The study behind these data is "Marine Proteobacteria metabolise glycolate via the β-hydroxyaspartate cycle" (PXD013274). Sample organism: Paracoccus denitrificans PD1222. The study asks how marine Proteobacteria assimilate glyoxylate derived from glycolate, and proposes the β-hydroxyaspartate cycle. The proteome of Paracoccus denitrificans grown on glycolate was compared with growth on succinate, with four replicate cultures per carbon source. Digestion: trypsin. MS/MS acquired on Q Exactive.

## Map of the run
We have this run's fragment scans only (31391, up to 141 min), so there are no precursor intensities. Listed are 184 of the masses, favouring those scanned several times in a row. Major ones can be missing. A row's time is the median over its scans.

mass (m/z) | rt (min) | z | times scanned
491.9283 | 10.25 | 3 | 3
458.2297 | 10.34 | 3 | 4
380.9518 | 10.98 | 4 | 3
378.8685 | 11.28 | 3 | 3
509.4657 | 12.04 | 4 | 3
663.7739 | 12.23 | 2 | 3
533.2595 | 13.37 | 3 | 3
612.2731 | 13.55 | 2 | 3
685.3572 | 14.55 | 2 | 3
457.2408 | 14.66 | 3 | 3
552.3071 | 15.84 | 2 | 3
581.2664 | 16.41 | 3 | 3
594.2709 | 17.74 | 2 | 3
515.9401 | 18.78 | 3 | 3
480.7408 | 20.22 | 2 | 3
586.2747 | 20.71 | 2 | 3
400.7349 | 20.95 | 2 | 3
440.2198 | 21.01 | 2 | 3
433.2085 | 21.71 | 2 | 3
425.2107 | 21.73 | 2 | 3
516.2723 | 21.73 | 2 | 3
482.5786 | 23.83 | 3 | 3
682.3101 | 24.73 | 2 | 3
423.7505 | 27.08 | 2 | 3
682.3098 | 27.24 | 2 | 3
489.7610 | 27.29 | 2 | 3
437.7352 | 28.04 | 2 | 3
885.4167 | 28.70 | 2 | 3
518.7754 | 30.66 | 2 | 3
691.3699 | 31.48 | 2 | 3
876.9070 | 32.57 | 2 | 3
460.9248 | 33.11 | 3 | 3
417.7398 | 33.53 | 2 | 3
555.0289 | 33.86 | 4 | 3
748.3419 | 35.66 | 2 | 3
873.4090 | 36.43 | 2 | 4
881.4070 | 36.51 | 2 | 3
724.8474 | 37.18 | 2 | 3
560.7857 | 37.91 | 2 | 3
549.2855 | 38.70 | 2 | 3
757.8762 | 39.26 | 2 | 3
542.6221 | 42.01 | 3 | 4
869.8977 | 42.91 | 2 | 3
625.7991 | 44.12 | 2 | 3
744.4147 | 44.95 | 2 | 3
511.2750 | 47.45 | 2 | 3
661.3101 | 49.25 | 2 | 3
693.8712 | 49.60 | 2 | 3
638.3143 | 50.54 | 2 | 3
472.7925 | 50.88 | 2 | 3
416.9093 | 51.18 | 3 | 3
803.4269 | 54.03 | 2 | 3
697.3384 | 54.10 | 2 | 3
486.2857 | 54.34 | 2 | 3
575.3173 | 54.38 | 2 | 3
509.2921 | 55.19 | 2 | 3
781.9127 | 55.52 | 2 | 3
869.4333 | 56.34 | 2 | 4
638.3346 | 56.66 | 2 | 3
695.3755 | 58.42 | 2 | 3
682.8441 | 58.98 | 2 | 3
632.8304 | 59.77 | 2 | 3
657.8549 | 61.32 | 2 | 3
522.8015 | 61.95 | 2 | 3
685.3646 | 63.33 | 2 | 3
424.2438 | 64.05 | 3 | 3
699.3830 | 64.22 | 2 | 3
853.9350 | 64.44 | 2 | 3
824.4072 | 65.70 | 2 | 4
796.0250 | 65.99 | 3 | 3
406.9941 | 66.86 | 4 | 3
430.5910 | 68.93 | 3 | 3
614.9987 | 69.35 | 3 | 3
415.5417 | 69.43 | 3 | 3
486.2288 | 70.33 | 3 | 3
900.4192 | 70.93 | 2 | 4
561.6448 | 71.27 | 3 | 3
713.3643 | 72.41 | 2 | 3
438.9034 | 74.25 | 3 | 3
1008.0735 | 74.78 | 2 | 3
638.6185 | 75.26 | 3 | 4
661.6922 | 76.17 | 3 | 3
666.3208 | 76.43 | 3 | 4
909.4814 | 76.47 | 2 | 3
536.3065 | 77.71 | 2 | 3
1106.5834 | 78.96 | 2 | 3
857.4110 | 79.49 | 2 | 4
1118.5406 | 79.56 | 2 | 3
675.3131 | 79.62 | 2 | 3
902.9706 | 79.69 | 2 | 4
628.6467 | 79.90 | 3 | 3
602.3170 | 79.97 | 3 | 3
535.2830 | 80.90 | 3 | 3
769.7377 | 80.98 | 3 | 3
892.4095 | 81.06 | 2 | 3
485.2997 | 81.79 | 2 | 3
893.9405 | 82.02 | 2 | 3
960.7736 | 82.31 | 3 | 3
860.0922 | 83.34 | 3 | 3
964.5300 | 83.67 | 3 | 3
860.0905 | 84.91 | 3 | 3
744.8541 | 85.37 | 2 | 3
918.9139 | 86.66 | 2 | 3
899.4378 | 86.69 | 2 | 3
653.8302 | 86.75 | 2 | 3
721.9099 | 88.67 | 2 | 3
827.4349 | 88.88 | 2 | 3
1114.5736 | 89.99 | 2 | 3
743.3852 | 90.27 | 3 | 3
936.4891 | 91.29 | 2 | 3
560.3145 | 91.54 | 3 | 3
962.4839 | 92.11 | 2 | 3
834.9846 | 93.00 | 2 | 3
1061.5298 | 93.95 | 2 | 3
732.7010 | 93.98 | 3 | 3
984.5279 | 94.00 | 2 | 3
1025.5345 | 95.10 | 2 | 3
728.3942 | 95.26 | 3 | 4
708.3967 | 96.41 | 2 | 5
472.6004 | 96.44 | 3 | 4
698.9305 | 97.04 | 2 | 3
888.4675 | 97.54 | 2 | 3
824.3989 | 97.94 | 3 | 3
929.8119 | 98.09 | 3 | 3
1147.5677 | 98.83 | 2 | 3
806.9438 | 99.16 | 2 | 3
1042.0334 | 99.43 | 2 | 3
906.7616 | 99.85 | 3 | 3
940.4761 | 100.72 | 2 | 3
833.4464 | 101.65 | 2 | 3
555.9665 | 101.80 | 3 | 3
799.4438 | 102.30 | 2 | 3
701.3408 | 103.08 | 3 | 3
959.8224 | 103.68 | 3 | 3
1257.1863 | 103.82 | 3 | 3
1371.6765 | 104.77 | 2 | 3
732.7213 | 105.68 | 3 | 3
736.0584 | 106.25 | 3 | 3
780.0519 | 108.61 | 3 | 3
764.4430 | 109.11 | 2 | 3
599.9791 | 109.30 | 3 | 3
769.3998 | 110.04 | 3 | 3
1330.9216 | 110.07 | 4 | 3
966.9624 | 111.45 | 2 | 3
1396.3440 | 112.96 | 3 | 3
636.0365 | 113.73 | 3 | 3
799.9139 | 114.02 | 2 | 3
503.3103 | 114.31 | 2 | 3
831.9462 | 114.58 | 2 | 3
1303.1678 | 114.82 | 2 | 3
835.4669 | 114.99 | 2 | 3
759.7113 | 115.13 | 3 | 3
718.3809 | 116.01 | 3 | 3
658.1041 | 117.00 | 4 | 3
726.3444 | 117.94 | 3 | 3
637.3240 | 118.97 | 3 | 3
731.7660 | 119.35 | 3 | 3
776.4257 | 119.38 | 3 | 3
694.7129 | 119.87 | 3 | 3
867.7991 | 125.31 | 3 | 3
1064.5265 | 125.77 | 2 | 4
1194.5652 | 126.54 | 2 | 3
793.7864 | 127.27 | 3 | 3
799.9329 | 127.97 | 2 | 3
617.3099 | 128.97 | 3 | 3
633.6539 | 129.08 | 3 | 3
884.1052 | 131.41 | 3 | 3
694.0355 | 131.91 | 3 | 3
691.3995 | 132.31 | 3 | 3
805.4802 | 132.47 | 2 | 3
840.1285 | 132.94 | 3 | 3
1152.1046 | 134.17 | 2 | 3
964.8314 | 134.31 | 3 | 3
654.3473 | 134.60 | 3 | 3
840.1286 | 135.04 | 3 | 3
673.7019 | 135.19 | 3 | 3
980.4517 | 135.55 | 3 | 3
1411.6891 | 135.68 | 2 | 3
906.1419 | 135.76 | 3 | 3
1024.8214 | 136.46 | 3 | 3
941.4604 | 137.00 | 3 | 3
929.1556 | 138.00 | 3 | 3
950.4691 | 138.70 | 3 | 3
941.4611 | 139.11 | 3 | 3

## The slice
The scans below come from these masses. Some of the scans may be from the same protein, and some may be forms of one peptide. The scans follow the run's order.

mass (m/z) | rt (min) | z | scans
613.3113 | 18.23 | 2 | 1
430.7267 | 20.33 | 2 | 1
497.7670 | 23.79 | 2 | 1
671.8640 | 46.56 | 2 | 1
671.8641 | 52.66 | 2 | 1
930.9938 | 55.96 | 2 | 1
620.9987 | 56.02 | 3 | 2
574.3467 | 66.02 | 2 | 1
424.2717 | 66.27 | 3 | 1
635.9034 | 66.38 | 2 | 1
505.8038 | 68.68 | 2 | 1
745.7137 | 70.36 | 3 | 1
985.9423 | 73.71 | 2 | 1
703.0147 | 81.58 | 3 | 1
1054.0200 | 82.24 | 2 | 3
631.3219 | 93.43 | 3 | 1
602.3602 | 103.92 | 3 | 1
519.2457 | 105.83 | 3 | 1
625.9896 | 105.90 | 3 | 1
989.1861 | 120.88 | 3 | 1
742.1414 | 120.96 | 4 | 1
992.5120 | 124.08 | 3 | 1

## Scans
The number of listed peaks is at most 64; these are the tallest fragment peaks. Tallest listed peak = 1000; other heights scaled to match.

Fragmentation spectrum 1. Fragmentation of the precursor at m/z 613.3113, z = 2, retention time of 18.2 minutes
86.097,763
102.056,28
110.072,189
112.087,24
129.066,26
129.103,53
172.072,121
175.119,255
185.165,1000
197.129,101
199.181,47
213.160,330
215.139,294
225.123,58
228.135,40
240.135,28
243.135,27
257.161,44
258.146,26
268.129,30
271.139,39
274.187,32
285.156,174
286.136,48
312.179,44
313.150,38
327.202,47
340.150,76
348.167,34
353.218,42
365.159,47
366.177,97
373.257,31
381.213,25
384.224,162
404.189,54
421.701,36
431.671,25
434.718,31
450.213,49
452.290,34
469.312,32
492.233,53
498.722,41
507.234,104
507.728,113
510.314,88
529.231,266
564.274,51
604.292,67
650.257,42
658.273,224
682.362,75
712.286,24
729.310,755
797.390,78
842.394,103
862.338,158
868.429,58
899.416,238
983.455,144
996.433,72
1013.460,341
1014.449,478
Top candidate: VINGIAEGC[+57.0215]HR (99%)
Source protein: Phosphoribosylformylglycinamidine cyclo-ligase (purM, A1B8Z8)
Assigned peaks: y1 +R (175.12), y2 +H (312.18), y4 +GC[+57.0215] (529.23), y5 +E (658.27), y6 +A (729.31), y6(2+) (365.16), y7 +I (842.39), y7(2+) (421.70), y8 +G (899.42), y8(2+) (450.21), y9 +N (1013.46), y9(2+) (507.23), b2 +VI (213.16), b3 +N (327.20), b4 +G (384.22), y6-17 (712.29), y9-17 (996.43), y9-17(2+) (498.72), a2 (185.17), int NG (172.07), int IN (228.14), int ING (285.16), imm(L/I) (86.10), imm(E) (102.06), imm(H) (110.07), imm(R-17) (112.09)

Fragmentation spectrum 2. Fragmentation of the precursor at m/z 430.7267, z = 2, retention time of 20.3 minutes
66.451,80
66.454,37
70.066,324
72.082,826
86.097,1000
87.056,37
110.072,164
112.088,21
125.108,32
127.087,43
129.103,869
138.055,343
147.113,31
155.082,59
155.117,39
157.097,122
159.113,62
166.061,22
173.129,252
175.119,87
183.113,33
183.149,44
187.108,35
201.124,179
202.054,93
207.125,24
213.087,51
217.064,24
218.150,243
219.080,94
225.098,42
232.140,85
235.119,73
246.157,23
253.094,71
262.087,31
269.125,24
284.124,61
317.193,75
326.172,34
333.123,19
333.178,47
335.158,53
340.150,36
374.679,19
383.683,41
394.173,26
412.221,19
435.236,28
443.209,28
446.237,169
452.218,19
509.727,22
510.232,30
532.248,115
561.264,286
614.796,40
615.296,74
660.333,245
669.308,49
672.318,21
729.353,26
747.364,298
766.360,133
Top candidate: LSVDEAAR (99%)
Source protein: Phosphoribosylformylglycinamidine cyclo-ligase (purM, A1B8Z8)
Assigned peaks: y1 +R (175.12), y2 +A (246.16), y3 +A (317.19), y4 +E (446.24), y5 +D (561.26), y6 +V (660.33), y7 +S (747.36), b2 +LS (201.12), b6 (615.30), y7-18 (729.35), b2-18 (183.11), a2 (173.13), int SV-28 (159.11), int SV (187.11), imm(V) (72.08), imm(L/I) (86.10), imm(R-17) (112.09)

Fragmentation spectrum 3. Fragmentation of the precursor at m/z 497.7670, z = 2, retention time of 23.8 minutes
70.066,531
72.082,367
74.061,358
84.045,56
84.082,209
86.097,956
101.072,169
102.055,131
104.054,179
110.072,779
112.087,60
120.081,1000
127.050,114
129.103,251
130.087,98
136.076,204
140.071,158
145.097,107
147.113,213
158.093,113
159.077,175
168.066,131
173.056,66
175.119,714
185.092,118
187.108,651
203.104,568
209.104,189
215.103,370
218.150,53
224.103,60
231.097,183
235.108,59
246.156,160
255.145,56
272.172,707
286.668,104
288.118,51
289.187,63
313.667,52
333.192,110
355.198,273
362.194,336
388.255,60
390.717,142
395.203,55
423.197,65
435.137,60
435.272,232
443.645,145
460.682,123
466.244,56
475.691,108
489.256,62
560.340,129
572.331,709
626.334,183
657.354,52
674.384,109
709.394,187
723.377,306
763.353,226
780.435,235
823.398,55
Top candidate: SALPPEAGPR (65%); or DVAHHFLR (10%)
More than one peptide fits the precursor and some of the fragments.
Source protein: MJ0042 family finger-like protein (Pden_2018, A1B3L6), if the peptide is right
Assigned peaks, assuming the first: y1 +R (175.12), y2 +P (272.17), y6(2+) (313.67), y7(2+) +P (362.19), b2 +SA (159.08), y1-17 (158.09), y2-17 (255.15), parent-17(2+) (489.26), imm(P) (70.07), imm(E-18) (84.05), imm(L/I) (86.10), imm(E) (102.06), imm(R-17) (112.09)
Likely interfering peptide: TADELAYGR [z=2] - b3 (288.12), y3 (395.20), y4 (466.24), y7 (823.40)

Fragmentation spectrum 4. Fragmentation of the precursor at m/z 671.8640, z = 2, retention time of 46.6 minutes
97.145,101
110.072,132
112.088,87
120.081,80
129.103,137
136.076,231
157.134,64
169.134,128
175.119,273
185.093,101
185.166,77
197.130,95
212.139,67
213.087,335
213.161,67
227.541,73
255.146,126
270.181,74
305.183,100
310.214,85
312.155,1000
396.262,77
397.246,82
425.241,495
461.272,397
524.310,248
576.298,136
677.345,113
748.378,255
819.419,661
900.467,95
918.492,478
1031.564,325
Top candidate: DPVLVAATDGVGTK (99%)
Source protein: Phosphoribosylformylglycinamidine cyclo-ligase (purM, A1B8Z8)
Assigned peaks: y3 +GTK (305.18), y5 +GV (461.27), y6 +D (576.30), y7 +T (677.35), y8 +A (748.38), y9 +A (819.42), y10 +V (918.49), y11 +L (1031.56), b2 +DP (213.09), b3 +V (312.16), b4 +L (425.24), b5 +V (524.31), y1-18 (129.10), y10-18 (900.47), a2 (185.09), a4 (397.25), int PV-28 (169.13), int VL-28 (185.17), int PV (197.13), int VL (213.16), int PVL (310.21)

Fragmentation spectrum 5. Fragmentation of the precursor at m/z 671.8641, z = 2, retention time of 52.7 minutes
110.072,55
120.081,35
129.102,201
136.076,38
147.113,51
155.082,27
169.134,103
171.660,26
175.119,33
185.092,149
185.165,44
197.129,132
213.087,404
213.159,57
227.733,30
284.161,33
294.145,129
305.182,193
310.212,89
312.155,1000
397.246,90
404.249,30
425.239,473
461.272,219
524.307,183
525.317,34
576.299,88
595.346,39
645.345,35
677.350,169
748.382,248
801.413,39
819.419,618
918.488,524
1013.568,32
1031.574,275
The same precursor as scan 4, but 6 min later. The peaks in common include that scan's y3, y5, y6, y7, y8, y9, y10 and y11.
Top candidate: DPVLVAATDGVGTK (99%)
Source protein: Phosphoribosylformylglycinamidine cyclo-ligase (purM, A1B8Z8)
Assigned peaks: y1 +K (147.11), y3 +GT (305.18), y4 +V (404.25), y5 +G (461.27), y6 +D (576.30), y7 +T (677.35), y8 +A (748.38), y9 +A (819.42), y10 +V (918.49), y11 +L (1031.57), b2 +DP (213.09), b3 +V (312.16), b4 +L (425.24), b5 +V (524.31), b6 +A (595.35), y1-18 (129.10), y9-18 (801.41), y11-18 (1013.57), b3-18 (294.15), a2 (185.09), a3 (284.16), a4 (397.25), int PV-28 (169.13), int VL-28 (185.17), int PV (197.13), int VL (213.16), int PVL (310.21)

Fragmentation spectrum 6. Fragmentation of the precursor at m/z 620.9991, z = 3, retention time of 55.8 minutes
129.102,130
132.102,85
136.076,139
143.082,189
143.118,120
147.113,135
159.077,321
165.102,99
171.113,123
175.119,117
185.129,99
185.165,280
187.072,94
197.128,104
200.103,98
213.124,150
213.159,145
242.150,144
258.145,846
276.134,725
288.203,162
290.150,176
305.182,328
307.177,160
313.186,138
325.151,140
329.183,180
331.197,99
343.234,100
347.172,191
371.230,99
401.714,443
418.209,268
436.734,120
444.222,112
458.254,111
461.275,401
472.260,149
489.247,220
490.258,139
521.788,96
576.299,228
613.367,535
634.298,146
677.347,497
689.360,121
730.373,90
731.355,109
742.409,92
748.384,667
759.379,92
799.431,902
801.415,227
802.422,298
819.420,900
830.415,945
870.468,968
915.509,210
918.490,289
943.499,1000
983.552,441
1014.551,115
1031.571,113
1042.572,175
Relative to scan 5, this peptide measures about 518.26 Da heavier. The peaks in common include scan 5's y3, y5, y6, y7, y8, y9, y10 and y11. Shifted by that mass: scan 5's b3 to 830.42 (b8 here), b4 to 943.50 (b9 here), b5 to 1042.57 (b10 here).
Top candidate: AAGYRDPVLVAATDGVGTK (99%)
Source protein: Phosphoribosylformylglycinamidine cyclo-ligase (purM, A1B8Z8)
Assigned peaks: y1 +K (147.11), y3 +GT (305.18), y5 +GV (461.28), y6 +D (576.30), y7 +T (677.35), y8 +A (748.38), y9 +A (819.42), y10 +V (918.49), y11 +L (1031.57), b2 +AA (143.08), b3 +G (200.10), b6 +YRD (634.30), b8 +PV (830.42), b9 +L (943.50), b10 +V (1042.57), b10(2+) (521.79), y1-18 (129.10), y8-18 (730.37), y9-18 (801.42), y11-17 (1014.55), a8 (802.42), a9 (915.51), int VA-28 (143.12), int VA (171.11), int VL-28 (185.17), int PV (197.13), int VL (213.16), int VAA (242.15), imm(Y) (136.08)
Likely interfering peptide: TGVIAGEPVELR [z=2] - b2 (159.08), y1 (175.12), b3 (258.15), y2 (288.20), b4 (371.23), y5 (613.37), y6 (742.41), y7 (799.43), y8 (870.47), y9 (983.55)

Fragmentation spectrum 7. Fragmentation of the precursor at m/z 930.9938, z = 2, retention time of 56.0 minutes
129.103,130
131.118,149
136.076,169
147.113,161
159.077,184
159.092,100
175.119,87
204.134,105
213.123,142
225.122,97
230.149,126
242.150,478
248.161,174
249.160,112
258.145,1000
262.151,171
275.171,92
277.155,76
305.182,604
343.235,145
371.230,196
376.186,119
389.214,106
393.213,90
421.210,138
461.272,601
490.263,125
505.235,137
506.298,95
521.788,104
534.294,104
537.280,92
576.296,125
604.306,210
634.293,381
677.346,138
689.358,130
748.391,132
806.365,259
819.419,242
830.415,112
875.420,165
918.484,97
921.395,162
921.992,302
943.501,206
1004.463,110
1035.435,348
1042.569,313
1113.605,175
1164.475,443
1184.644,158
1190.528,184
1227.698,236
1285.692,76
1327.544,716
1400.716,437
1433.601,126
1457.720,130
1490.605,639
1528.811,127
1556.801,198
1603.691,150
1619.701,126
Same neutral mass as scan 6, at another charge and at about the same time. The peaks in common include scan 6's b10(2+), y1, y3, y5, y6, y7, y9 and y10.
Top candidate: AAGYRDPVLVAATDGVGTK (99%)
Source protein: Phosphoribosylformylglycinamidine cyclo-ligase (purM, A1B8Z8)
Assigned peaks: y1 +K (147.11), y2 +T (248.16), y3 +G (305.18), y5 +GV (461.27), y6 +D (576.30), y7 +T (677.35), y9 +AA (819.42), y10 +V (918.48), y13 +PVL (1227.70), b6 (634.29), b8 +PV (830.42), b9 +L (943.50), b10 +V (1042.57), b10(2+) (521.79), b11 +A (1113.61), b12 +A (1184.64), b13 +T (1285.69), b14 +D (1400.72), b16 +GV (1556.80), y1-18 (129.10), y2-18 (230.15), a16 (1528.81), parent-18(2+) (921.99), int VGT (258.15), imm(Y) (136.08)
Likely interfering peptide: LQWDQGEEGEAQTNAGK [z=2] - y2 (204.13), b2 (242.15), y3 (275.17), y4 (389.21), y5 (490.26), y7 (689.36), y9 (875.42), y10 (1004.46), y12 (1190.53), y15 (1619.70)

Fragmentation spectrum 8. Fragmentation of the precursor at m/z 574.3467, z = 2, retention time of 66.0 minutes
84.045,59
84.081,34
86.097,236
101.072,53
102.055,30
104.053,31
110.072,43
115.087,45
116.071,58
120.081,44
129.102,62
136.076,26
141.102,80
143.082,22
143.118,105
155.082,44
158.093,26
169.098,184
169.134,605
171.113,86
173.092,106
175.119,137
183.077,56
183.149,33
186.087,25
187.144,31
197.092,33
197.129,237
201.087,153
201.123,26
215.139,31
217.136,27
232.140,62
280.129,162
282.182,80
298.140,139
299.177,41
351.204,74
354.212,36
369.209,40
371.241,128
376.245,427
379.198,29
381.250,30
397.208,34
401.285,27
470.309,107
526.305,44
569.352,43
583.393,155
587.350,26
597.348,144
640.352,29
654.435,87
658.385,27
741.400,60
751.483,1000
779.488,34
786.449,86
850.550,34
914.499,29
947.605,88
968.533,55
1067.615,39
Top candidate: EAPVPAIVPVR (99%)
Source protein: MJ0042 family finger-like protein (Pden_2018, A1B3L6)
Assigned peaks: y1 +R (175.12), y3 +PV (371.24), y4 +V (470.31), y5 +I (583.39), y6 +A (654.44), y7 +P (751.48), y7(2+) (376.25), y8 +V (850.55), y9 +P (947.61), b2 +EA (201.09), b3 +P (298.14), b4 +V (397.21), y1-17 (158.09), y3-17 (354.21), b2-18 (183.08), b3-18 (280.13), b4-18 (379.20), a1 (102.06), a2 (173.09), int AP-28 (141.10), int AP (169.10), int PV-28 (169.13), int PV (197.13), int PAI (282.18), int VPAI (381.25), imm(E-18) (84.05), imm(L/I) (86.10)

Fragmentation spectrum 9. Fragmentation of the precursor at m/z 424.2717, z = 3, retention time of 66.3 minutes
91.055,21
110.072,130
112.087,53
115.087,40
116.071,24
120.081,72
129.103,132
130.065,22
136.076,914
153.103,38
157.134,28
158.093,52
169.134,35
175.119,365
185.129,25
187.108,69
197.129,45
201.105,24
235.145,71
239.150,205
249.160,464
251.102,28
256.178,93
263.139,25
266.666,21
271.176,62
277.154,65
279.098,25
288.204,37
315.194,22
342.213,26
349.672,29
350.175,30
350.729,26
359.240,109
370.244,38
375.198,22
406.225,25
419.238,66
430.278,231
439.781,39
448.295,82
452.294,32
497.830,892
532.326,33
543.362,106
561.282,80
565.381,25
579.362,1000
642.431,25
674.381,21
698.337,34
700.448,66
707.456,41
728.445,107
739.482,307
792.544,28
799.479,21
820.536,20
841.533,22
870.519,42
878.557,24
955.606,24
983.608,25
Top candidate: LYVRPVLAAIR (99%)
Source protein: Phosphoribosylformylglycinamidine cyclo-ligase (purM, A1B8Z8)
Assigned peaks: y1 +R (175.12), y2 +I (288.20), y3 +A (359.24), y4 +A (430.28), y5 +L (543.36), y6 +V (642.43), y7 +P (739.48), y7(2+) (370.24), y8(2+) +R (448.30), y9(2+) +V (497.83), y10(2+) +Y (579.36), b2 +LY (277.15), b4 +VR (532.33), b4(2+) (266.67), b5(2+) +P (315.19), b6 +V (728.45), b7 +L (841.53), b9 +AA (983.61), y1-17 (158.09), y2-17 (271.18), y3-17 (342.21), y8-17 (878.56), y8-17(2+) (439.78), a2 (249.16), a6 (700.45), a9 (955.61), int LA-28 (157.13), int PV-28 (169.13), int LA (185.13), int PV (197.13), int YV-28 (235.15), int VR (256.18), int YV (263.14), int YVR (419.24), imm(R-17) (112.09), imm(Y) (136.08)

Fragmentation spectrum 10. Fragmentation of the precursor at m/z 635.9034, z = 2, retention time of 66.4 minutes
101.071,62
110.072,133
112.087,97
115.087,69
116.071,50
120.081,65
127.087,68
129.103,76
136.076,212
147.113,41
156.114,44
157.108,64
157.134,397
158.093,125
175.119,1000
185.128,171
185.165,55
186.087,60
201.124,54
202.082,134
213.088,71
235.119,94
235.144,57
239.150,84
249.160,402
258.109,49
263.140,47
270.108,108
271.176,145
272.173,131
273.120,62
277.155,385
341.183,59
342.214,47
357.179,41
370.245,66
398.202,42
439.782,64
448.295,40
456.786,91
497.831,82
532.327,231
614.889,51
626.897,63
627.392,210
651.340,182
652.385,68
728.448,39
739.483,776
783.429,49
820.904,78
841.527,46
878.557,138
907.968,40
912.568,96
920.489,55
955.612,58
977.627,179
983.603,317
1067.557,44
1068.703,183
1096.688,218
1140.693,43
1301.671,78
Same neutral mass as scan 9, at another charge and at about the same time. The peaks in common include scan 9's b6, b7, b9, y1, y7, y7(2+), y8(2+) and y9(2+).
Top candidate: LYVRPVLAAIR (99%)
Source protein: Phosphoribosylformylglycinamidine cyclo-ligase (purM, A1B8Z8)
Assigned peaks: y1 +R (175.12), y7 (739.48), y7(2+) (370.25), y8(2+) +R (448.30), y9(2+) +V (497.83), b2 +LY (277.16), b4 +VR (532.33), b6 +PV (728.45), b7 +L (841.53), b8 +A (912.57), b8(2+) (456.79), b9 +A (983.60), b10 +I (1096.69), y1-18 (157.11), y1-17 (158.09), y2-17 (271.18), y3-17 (342.21), y8-17 (878.56), y8-17(2+) (439.78), y9-17 (977.63), y10-17 (1140.69), a2 (249.16), a9 (955.61), parent-18(2+) (626.90), parent-17(2+) (627.39), int LA-28 (157.13), int LA (185.13), int YV-28 (235.14), int YV (263.14), imm(R-17) (112.09), imm(Y) (136.08)

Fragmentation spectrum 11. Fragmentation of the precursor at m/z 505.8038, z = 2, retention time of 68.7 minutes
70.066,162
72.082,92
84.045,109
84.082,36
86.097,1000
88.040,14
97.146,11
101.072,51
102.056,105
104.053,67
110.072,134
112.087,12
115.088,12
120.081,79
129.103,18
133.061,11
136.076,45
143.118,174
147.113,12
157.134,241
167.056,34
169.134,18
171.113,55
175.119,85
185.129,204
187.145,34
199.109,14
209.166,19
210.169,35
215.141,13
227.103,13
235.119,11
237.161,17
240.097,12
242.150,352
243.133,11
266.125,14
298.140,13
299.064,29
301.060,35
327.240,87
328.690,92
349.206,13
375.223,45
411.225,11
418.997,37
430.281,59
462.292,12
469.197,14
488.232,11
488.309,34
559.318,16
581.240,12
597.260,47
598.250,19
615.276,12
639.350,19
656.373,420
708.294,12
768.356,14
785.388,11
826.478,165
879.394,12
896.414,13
Top candidate: ALGLPEALAR (99%)
Source protein: Pyrroline-5-carboxylate reductase (proC, A1BBN7)
Assigned peaks: y1 +R (175.12), y4 +ALA (430.28), y5 +E (559.32), y6 +P (656.37), y6(2+) (328.69), y8 +GL (826.48), b2 +AL (185.13), b3 +G (242.15), y6-17 (639.35), a2 (157.13), int LG-28 (143.12), int LG (171.11), int PE-28 (199.11), int PE (227.10), int PEA (298.14), int LPEA (411.23), imm(P) (70.07), imm(E-18) (84.05), imm(L/I) (86.10), imm(E) (102.06), imm(R-17) (112.09)

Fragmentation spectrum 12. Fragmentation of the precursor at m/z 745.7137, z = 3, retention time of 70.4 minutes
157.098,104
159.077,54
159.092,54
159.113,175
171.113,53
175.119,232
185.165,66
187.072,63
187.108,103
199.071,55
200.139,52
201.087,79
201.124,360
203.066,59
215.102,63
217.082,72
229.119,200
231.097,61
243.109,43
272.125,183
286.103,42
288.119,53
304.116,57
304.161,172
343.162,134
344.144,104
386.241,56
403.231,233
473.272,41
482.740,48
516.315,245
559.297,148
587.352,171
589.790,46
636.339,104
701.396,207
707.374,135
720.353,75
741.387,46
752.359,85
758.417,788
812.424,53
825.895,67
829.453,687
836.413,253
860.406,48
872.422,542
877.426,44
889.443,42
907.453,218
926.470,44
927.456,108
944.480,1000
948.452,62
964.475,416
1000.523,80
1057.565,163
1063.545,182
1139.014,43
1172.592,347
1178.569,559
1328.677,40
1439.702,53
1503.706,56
Top candidate: KSGLSYAEAGVDIDAGNALVER (99%)
Source protein: Phosphoribosylformylglycinamidine cyclo-ligase (purM, A1B8Z8)
Assigned peaks: y1 +R (175.12), y2 +E (304.16), y3 +V (403.23), y4 +L (516.32), y5 +A (587.35), y6 +N (701.40), y7 +G (758.42), y8 +A (829.45), y9 +D (944.48), y10 +I (1057.57), y11 +D (1172.59), y13 +GV (1328.68), b4 (386.24), b5 +S (473.27), b6 +Y (636.34), b7 +A (707.37), b8 +E (836.41), b9 +A (907.45), b10 +G (964.48), b10(2+) (482.74), b11 +V (1063.55), b12 +D (1178.57), b12(2+) (589.79), y7-17 (741.39), y8-17 (812.42), y9-18 (926.47), y9-17 (927.46), b9-18 (889.44), int GV (157.10), int DA-28 (159.08), int GL (171.11), int DA (187.07), int VD-28 (187.11), int AE (201.09), int LS (201.12), int VD (215.10), int DI (229.12), int AGN (243.11), int AEA (272.13), int AGVD (343.16), int DID (344.14)

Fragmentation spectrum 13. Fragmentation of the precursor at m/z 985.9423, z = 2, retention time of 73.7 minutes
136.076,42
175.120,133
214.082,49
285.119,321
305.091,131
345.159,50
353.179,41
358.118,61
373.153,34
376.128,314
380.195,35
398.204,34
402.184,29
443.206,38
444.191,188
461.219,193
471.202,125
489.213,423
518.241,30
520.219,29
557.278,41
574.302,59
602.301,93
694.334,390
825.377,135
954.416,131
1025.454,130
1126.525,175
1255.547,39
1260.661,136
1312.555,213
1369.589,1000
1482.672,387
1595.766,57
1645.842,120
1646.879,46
Top candidate: SGC[+57.0215]ALIGGETAEMPGMYAR (99%)
Source protein: Phosphoribosylformylglycinamidine cyclo-ligase (purM, A1B8Z8)
Assigned peaks: y1 +R (175.12), y6 (694.33), y7 +M (825.38), y8 +E (954.42), y9 +A (1025.45), y11 +ET (1255.55), y12 +G (1312.56), y13 +G (1369.59), y14 +I (1482.67), y15 +L (1595.77), b3 +SGC[+57.0215] (305.09), b4 +A (376.13), b5 +L (489.21), b6 +I (602.30), b4-18 (358.12), b5-18 (471.20), a5 (461.22), a6 (574.30), int C[+57.0215]AL (345.16), int GC[+57.0215]AL (402.18), int PGMYA (520.22), imm(Y) (136.08)

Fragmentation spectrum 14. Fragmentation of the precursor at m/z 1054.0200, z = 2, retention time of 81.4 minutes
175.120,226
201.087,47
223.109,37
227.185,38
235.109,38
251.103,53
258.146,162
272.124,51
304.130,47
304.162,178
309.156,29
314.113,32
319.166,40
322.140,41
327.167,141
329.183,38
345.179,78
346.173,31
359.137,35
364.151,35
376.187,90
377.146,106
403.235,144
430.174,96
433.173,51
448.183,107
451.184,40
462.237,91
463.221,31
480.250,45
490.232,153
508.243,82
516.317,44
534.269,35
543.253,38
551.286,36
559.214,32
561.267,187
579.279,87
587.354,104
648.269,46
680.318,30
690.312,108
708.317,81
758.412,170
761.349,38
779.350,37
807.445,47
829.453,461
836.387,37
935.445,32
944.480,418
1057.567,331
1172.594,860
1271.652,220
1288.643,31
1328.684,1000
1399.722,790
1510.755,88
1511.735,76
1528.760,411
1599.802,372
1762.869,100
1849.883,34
Relative to scan 12, this peptide measures about 128.09 Da lighter. The peaks in common include scan 12's y4, y5, y7, y8, y9, y10, y11 and y13. Shifted by that mass: that scan's b4 to 258.15 (b3 here), b5 to 345.18 (b4 here), b6 to 508.24 (b5 here), b7 to 579.28 (b6 here), b8 to 708.32 (b7 here).
Top candidate: SGLSYAEAGVDIDAGNALVER (99%)
Source protein: Phosphoribosylformylglycinamidine cyclo-ligase (purM, A1B8Z8)
Assigned peaks: y1 +R (175.12), y2 +E (304.16), y3 +V (403.24), y4 +L (516.32), y5 +A (587.35), y7 +GN (758.41), y8 +A (829.45), y9 +D (944.48), y10 +I (1057.57), y11 +D (1172.59), y12 +V (1271.65), y13 +G (1328.68), y14 +A (1399.72), y15 +E (1528.76), y16 +A (1599.80), y17 +Y (1762.87), y18 +S (1849.88), b3 +SGL (258.15), b4 +S (345.18), b5 +Y (508.24), b6 +A (579.28), b7 +E (708.32), b8 +A (779.35), b9 +G (836.39), b10 +V (935.45), y15-18 (1510.76), y15-17 (1511.74), b4-18 (327.17), b5-18 (490.23), b6-18 (561.27), b7-18 (690.31), b8-18 (761.35), a5 (480.25), a6 (551.29), int AE (201.09), int SY-28 (223.11), int YA (235.11), int SY (251.10), int AEA (272.12), int SYA-18 (304.13), int SYA (322.14), int YAE (364.15), int SYAE (451.18)

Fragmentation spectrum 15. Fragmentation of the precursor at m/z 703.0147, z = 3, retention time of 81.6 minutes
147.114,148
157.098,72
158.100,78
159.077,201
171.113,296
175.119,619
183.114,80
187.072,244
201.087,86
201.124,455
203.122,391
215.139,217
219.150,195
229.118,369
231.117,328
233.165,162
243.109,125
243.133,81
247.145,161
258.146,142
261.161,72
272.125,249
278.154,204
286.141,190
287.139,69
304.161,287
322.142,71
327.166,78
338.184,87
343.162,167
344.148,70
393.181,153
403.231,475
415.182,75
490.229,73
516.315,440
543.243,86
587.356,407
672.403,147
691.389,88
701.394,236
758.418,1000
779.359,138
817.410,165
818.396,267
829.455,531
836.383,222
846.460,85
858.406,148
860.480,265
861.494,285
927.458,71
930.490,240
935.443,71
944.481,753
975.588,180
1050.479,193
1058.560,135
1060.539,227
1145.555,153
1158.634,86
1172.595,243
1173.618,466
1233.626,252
The same neutral mass as scan 14, in a different charge state and at about the same time. Recurring here: that scan's y2, y3, y4, y5, y7, y8, y9 and y11.
Top candidate: SGLSYAEAGVDIDAGNALVER (99%)
Source protein: Phosphoribosylformylglycinamidine cyclo-ligase (purM, A1B8Z8)
Assigned peaks: y1 +R (175.12), y2 +E (304.16), y3 +V (403.23), y4 +L (516.32), y5 +A (587.36), y6 +N (701.39), y7 +G (758.42), y8 +A (829.46), y9 +D (944.48), y11 +DI (1172.60), b3 +SGL (258.15), b8 (779.36), b9 +G (836.38), b10 +V (935.44), b11 +D (1050.48), y2-17 (287.14), y9-17 (927.46), b4-18 (327.17), b5-18 (490.23), b12-18 (1145.56), int GV (157.10), int DA-28 (159.08), int LS-18 (183.11), int DA (187.07), int AE (201.09), int LS (201.12), int DI (229.12), int AGN (243.11), int AEA (272.13), int SYA (322.14), int AGVD (343.16), int DID (344.15)
Likely interfering peptide: VADEQGLALLDMK [z=2] - y1 (147.11), b2 (171.11), y2 (278.15), b3 (286.14), y3 (393.18), b4 (415.18), b5 (543.24)

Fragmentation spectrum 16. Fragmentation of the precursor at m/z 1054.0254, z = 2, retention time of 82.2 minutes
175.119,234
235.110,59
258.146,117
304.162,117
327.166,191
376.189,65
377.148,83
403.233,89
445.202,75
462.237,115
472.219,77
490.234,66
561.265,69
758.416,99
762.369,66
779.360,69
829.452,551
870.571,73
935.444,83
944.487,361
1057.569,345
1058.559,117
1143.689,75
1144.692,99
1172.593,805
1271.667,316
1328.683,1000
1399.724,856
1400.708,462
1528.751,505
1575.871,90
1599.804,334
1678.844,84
The same precursor as scan 14. The peaks in common include that scan's y9, y10, y11, y12, y13, y14, y15 and y16.
Top candidate: SGLSYAEAGVDIDAGNALVER (90%)
Source protein: Phosphoribosylformylglycinamidine cyclo-ligase (purM, A1B8Z8)
Assigned peaks: y1 +R (175.12), y2 +E (304.16), y3 +V (403.23), y7 (758.42), y8 +A (829.45), y9 +D (944.49), y10 +I (1057.57), y11 +D (1172.59), y12 +V (1271.67), y13 +G (1328.68), y14 +A (1399.72), y15 +E (1528.75), y16 +A (1599.80), b3 +SGL (258.15), b8 (779.36), b10 +GV (935.44), b4-18 (327.17), b5-18 (490.23), b6-18 (561.27), int YA (235.11)

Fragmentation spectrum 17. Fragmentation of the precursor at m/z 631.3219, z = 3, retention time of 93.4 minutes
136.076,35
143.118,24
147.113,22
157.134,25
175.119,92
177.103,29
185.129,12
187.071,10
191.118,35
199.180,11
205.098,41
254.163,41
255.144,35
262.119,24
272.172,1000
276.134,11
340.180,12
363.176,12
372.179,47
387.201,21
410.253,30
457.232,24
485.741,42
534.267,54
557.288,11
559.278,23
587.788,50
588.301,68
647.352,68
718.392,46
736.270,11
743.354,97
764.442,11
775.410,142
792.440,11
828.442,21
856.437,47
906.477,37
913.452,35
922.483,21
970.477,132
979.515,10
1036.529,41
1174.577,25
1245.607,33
Top candidate: RPGVM[+15.9949]EGLGGFGALFDPR (99%)
Source protein: Phosphoribosylformylglycinamidine cyclo-ligase (purM, A1B8Z8)
Assigned peaks: y1 +R (175.12), y2 +P (272.17), y3 +D (387.20), y4 +F (534.27), y5 +L (647.35), y6 +A (718.39), y7 +G (775.41), y8 +F (922.48), y9 +G (979.52), y10 +G (1036.53), b2 +RP (254.16), b4 +GV (410.25), b5 +M[+15.9949] (557.29), b7 +EG (743.35), b7(2+) (372.18), b8 +L (856.44), b9 +G (913.45), b9(2+) (457.23), b10 +G (970.48), b10(2+) (485.74), b11(2+) +F (559.28), b12 +G (1174.58), b12(2+) (587.79), b13 +A (1245.61), y2-17 (255.14), b7-18(2+) (363.18), b8-64 (792.44), b10-64 (906.48), a8 (828.44), int AL-28 (157.13), int GF-28 (177.10), int AL (185.13), int EG (187.07), int GF (205.10), int GGF (262.12), int FGA (276.13)

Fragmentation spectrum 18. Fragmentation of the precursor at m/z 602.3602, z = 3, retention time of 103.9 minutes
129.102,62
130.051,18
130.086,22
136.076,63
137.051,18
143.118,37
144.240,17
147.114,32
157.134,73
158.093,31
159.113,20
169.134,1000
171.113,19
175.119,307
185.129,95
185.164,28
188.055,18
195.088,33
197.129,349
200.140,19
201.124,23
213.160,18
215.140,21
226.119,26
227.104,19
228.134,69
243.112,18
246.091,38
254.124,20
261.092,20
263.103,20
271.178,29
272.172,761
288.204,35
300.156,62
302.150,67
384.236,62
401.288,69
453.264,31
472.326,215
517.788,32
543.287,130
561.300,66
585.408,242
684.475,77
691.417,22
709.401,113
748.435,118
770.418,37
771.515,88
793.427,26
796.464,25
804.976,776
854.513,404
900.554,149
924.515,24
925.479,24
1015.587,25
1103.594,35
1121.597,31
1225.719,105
Top candidate: PVLNRPLDESVLAILR (99%)
Source protein: MJ0042 family finger-like protein (Pden_2018, A1B3L6)
Assigned peaks: y1 +R (175.12), y2 +L (288.20), y3 +I (401.29), y4 +A (472.33), y5 +L (585.41), y6 +V (684.48), y7 +S (771.52), y8 +E (900.55), y9 +D (1015.59), y11 +PL (1225.72), y12(2+) +R (691.42), y13(2+) +N (748.44), y14(2+) +L (804.98), y15(2+) +V (854.51), b2 +PV (197.13), b8(2+) (453.26), b9(2+) +E (517.79), b10 +S (1121.60), b10(2+) (561.30), y1-17 (158.09), y2-17 (271.18), y14-17(2+) (796.46), b10-18 (1103.59), a2 (169.13), int LA-28 (157.13), int LA (185.13), int VL-28 (185.16), int LN-28 (200.14), int VL (213.16), int LN (228.13), int LNR (384.24)

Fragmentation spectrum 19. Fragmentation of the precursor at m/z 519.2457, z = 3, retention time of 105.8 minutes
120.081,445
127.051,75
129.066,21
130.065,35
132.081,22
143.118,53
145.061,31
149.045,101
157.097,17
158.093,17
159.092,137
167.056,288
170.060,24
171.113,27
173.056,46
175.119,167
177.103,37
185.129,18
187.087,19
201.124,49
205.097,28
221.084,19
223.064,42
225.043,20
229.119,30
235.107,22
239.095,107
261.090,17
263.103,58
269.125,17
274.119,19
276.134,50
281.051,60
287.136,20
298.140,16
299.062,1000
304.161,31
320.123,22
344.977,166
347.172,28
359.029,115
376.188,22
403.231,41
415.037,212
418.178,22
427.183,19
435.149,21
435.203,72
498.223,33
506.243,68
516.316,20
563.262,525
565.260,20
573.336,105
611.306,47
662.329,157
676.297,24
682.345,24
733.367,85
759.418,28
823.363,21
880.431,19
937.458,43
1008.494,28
Top candidate: GDFDLAGFAVGAMER (99%)
Source protein: Phosphoribosylformylglycinamidine cyclo-ligase (purM, A1B8Z8)
Assigned peaks: y1 +R (175.12), y2 +E (304.16), y3 +M (435.20), y4 +A (506.24), y5 +G (563.26), y6 +V (662.33), y7 +A (733.37), y8 +F (880.43), y9 +G (937.46), y10 +A (1008.49), b2 +GD (173.06), b3 +F (320.12), b4 +D (435.15), b7 +LAG (676.30), b8 +F (823.36), y1-17 (158.09), y2-17 (287.14), y3-17 (418.18), a2 (145.06), int AGF (276.13), int AGFA (347.17), int FDL (376.19), imm(F) (120.08)
Likely interfering peptide: IPAEEALAWGLIDR [z=3] - y3 (403.23), y4 (516.32), y5 (573.34), b6 (611.31), y6 (759.42)

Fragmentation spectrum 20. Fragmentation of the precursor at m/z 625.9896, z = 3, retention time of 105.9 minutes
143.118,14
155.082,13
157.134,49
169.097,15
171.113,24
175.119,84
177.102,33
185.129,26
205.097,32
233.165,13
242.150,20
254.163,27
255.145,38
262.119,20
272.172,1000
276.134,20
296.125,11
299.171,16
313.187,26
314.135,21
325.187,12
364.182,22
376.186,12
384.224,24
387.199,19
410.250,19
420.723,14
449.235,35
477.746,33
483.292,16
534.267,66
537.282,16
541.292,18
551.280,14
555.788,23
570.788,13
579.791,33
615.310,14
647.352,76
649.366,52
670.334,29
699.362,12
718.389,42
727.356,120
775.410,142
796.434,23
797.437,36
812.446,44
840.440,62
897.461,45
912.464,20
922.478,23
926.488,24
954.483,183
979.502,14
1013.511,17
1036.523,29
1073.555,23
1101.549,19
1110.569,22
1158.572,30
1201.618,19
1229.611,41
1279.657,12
Against scan 17, the neutral mass is about 16.00 Da lighter. The peaks in common include that scan's y3, y4, y5, y6, y7, y8, y9 and y10. Shifted by that mass, divided by the ion's charge: scan 17's b5 to 541.29, b7 to 727.36, b7(2+) to 364.18, b8 to 840.44, b9 to 897.46.
Top candidate: RPGVMEGLGGFGALFDPR (99%)
Source protein: Phosphoribosylformylglycinamidine cyclo-ligase (purM, A1B8Z8)
Assigned peaks: y1 +R (175.12), y2 +P (272.17), y3 +D (387.20), y4 +F (534.27), y5 +L (647.35), y6 +A (718.39), y7 +G (775.41), y8 +F (922.48), y9 +G (979.50), y10 +G (1036.52), b2 +RP (254.16), b4 +GV (410.25), b5 +M (541.29), b6 +E (670.33), b7 +G (727.36), b7(2+) (364.18), b8 +L (840.44), b8(2+) (420.72), b9 +G (897.46), b9(2+) (449.24), b10 +G (954.48), b10(2+) (477.75), b11 +F (1101.55), b11(2+) (551.28), b12 +G (1158.57), b12(2+) (579.79), b13 +A (1229.61), b13(2+) (615.31), y2-17 (255.15), b12-18(2+) (570.79), a7 (699.36), a8 (812.45), a10 (926.49), a11 (1073.56), a13 (1201.62), int GL-28 (143.12), int PG (155.08), int GL (171.11), int GF-28 (177.10), int GF (205.10), int GAL (242.15), int GGF (262.12), int FGA (276.13), int LFD (376.19)
Likely interfering peptide: ALQAVLPAPTDFPYTIR [z=3] - b2 (185.13), b3 (313.19), b4 (384.22), b5 (483.29), y5 (649.37), y6 (796.43)

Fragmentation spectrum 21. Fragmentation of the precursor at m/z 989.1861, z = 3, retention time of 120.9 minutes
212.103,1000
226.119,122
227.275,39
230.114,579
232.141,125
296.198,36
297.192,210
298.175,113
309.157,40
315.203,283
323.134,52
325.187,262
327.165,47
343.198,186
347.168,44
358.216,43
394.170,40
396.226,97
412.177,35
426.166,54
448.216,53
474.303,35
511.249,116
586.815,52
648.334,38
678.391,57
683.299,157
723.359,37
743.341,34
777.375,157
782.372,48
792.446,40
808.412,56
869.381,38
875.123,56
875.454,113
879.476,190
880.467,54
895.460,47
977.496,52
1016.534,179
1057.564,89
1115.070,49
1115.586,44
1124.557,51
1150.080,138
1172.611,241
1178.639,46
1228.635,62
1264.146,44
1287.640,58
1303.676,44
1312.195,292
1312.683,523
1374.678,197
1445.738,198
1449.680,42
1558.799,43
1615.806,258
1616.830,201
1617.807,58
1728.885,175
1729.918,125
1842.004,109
Top candidate: GTALPAGVADGDVLLGLASDGVHSNGFSLVR (99%)
Source protein: Phosphoribosylformylglycinamidine cyclo-ligase (purM, A1B8Z8)
Assigned peaks: y4 (474.30), y6 +GF (678.39), y7 +N (792.45), y8 +S (879.48), y9 +H (1016.53), y10 +V (1115.59), y11 +G (1172.61), y11(2+) (586.82), y12 +D (1287.64), y13 +S (1374.68), y14 +A (1445.74), y14(2+) (723.36), y15 +L (1558.80), y16 +G (1615.81), y16(2+) (808.41), y17 +L (1728.89), y18 +L (1842.00), y23(2+) (1150.08), y27(2+) (1312.20), b3 +GTA (230.11), b4 +L (343.20), b13 (1124.56), y27-17(2+) (1303.68), b3-18 (212.10), b4-18 (325.19), a4 (315.20), int PAG (226.12), int PAGVA (396.23), int PAGVAD (511.25)

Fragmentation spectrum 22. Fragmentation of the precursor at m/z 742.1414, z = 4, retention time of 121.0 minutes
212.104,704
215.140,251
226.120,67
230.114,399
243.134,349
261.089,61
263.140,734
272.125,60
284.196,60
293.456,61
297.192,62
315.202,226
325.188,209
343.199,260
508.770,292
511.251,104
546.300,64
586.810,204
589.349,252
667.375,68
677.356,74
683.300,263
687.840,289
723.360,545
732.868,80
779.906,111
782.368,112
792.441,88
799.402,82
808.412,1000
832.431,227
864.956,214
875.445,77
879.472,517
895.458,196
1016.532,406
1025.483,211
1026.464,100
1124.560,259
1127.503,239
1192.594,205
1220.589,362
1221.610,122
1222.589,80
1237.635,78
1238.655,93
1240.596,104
Same neutral mass as scan 21, in a different charge state and at about the same time. Shared peaks include that scan's b4, b13, y7, y8, y9, y11(2+), y14(2+) and y16(2+).
Top candidate: GTALPAGVADGDVLLGLASDGVHSNGFSLVR (90%)
Source protein: Phosphoribosylformylglycinamidine cyclo-ligase (purM, A1B8Z8)
Assigned peaks: y7 (792.44), y8 +S (879.47), y9 +H (1016.53), y9(2+) (508.77), y11(2+) +GV (586.81), y13(2+) +SD (687.84), y14(2+) +A (723.36), y15(2+) +L (779.91), y16(2+) +G (808.41), y17(2+) +L (864.96), b3 +GTA (230.11), b4 +L (343.20), b8 (667.38), b12 (1025.48), b13 +V (1124.56), b14 +L (1237.64), y16-18(2+) (799.40), b3-18 (212.10), b4-18 (325.19), a4 (315.20), int PAG (226.12), int GDV (272.13), int LLG (284.20), int PAGVAD (511.25)

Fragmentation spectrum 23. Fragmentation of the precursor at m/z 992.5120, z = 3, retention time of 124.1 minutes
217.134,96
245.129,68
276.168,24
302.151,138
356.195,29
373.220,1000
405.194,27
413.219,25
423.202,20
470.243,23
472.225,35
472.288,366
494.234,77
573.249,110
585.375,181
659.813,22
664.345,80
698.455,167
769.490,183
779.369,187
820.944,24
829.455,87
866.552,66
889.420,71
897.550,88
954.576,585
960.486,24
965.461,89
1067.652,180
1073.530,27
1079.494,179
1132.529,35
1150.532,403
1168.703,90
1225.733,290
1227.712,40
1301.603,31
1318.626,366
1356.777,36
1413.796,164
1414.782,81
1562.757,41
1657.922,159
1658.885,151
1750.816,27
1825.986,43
Top candidate: VADHAGLDWNAPAPFGMGTLGQALLVPTR (99%)
Source protein: Phosphoribosylformylglycinamidine cyclo-ligase (purM, A1B8Z8)
Assigned peaks: y2 +TR (276.17), y3 +P (373.22), y4 +V (472.29), y5 +L (585.38), y6 +L (698.46), y7 +A (769.49), y8 +Q (897.55), y9 +G (954.58), y10 +L (1067.65), y11 +T (1168.70), y12 +G (1225.73), y13 +M (1356.78), y14 +G (1413.80), y16 +PF (1657.92), y16(2+) (829.46), y18 +PA (1825.99), b4 (423.20), b5 +A (494.23), b7 +GL (664.35), b8 +D (779.37), b9 +W (965.46), b10 +N (1079.49), b11 +A (1150.53), b13 +PA (1318.63), b13(2+) (659.81), b15 +PF (1562.76), b17 +GM (1750.82), y3-17 (356.20), y16-17(2+) (820.94), b4-18 (405.19), b11-18 (1132.53), b13-17 (1301.60), int PF-28 (217.13), int PF (245.13), int PFG (302.15), int PAPF (413.22), int PAPFG (470.24)

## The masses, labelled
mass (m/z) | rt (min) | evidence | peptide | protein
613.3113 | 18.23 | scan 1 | VINGIAEGC[+57.0215]HR | purM
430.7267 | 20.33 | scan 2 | LSVDEAAR | purM
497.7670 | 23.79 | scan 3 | SALPPEAGPR (uncertain) | MJ0042 family finger-like protein (A1B3L6), if the peptide is right
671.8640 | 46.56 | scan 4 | DPVLVAATDGVGTK | purM
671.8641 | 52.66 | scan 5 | DPVLVAATDGVGTK | purM
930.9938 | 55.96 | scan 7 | AAGYRDPVLVAATDGVGTK | purM
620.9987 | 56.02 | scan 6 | AAGYRDPVLVAATDGVGTK | purM
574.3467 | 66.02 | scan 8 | EAPVPAIVPVR | MJ0042 family finger-like protein (A1B3L6)
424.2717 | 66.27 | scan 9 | LYVRPVLAAIR | purM
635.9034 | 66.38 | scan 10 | LYVRPVLAAIR | purM
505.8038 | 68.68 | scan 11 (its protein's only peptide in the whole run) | ALGLPEALAR | proC (rests on one peptide)
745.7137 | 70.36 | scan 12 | KSGLSYAEAGVDIDAGNALVER | purM
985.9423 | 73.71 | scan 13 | SGC[+57.0215]ALIGGETAEMPGMYAR | purM
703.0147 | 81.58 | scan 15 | SGLSYAEAGVDIDAGNALVER | purM
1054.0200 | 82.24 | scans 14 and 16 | SGLSYAEAGVDIDAGNALVER | purM
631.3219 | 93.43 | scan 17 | RPGVM[+15.9949]EGLGGFGALFDPR | purM
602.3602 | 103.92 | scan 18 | PVLNRPLDESVLAILR | MJ0042 family finger-like protein (A1B3L6)
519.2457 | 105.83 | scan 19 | GDFDLAGFAVGAMER | purM
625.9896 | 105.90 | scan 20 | RPGVMEGLGGFGALFDPR | purM
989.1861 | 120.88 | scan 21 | GTALPAGVADGDVLLGLASDGVHSNGFSLVR | purM
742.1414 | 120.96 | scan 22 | GTALPAGVADGDVLLGLASDGVHSNGFSLVR | purM
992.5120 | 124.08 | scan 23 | VADHAGLDWNAPAPFGMGTLGQALLVPTR | purM

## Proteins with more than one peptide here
- Scans 1, 2, 4, 5, 6, 7, 9, 10, 12, 13, 14, 15, 16, 17, 19, 20, 21, 22 and 23: 12 peptides of Phosphoribosylformylglycinamidine cyclo-ligase (purM, A1B8Z8). These scans cover residues 5-26, 36-72, 116-199 and 201-240 of its 348 residues.
- Scans 8 and 18: 2 peptides of MJ0042 family finger-like protein (Pden_2018, A1B3L6). These scans cover residues 61-76 and 249-259 of its 319 residues. Scan 3 may belong here too.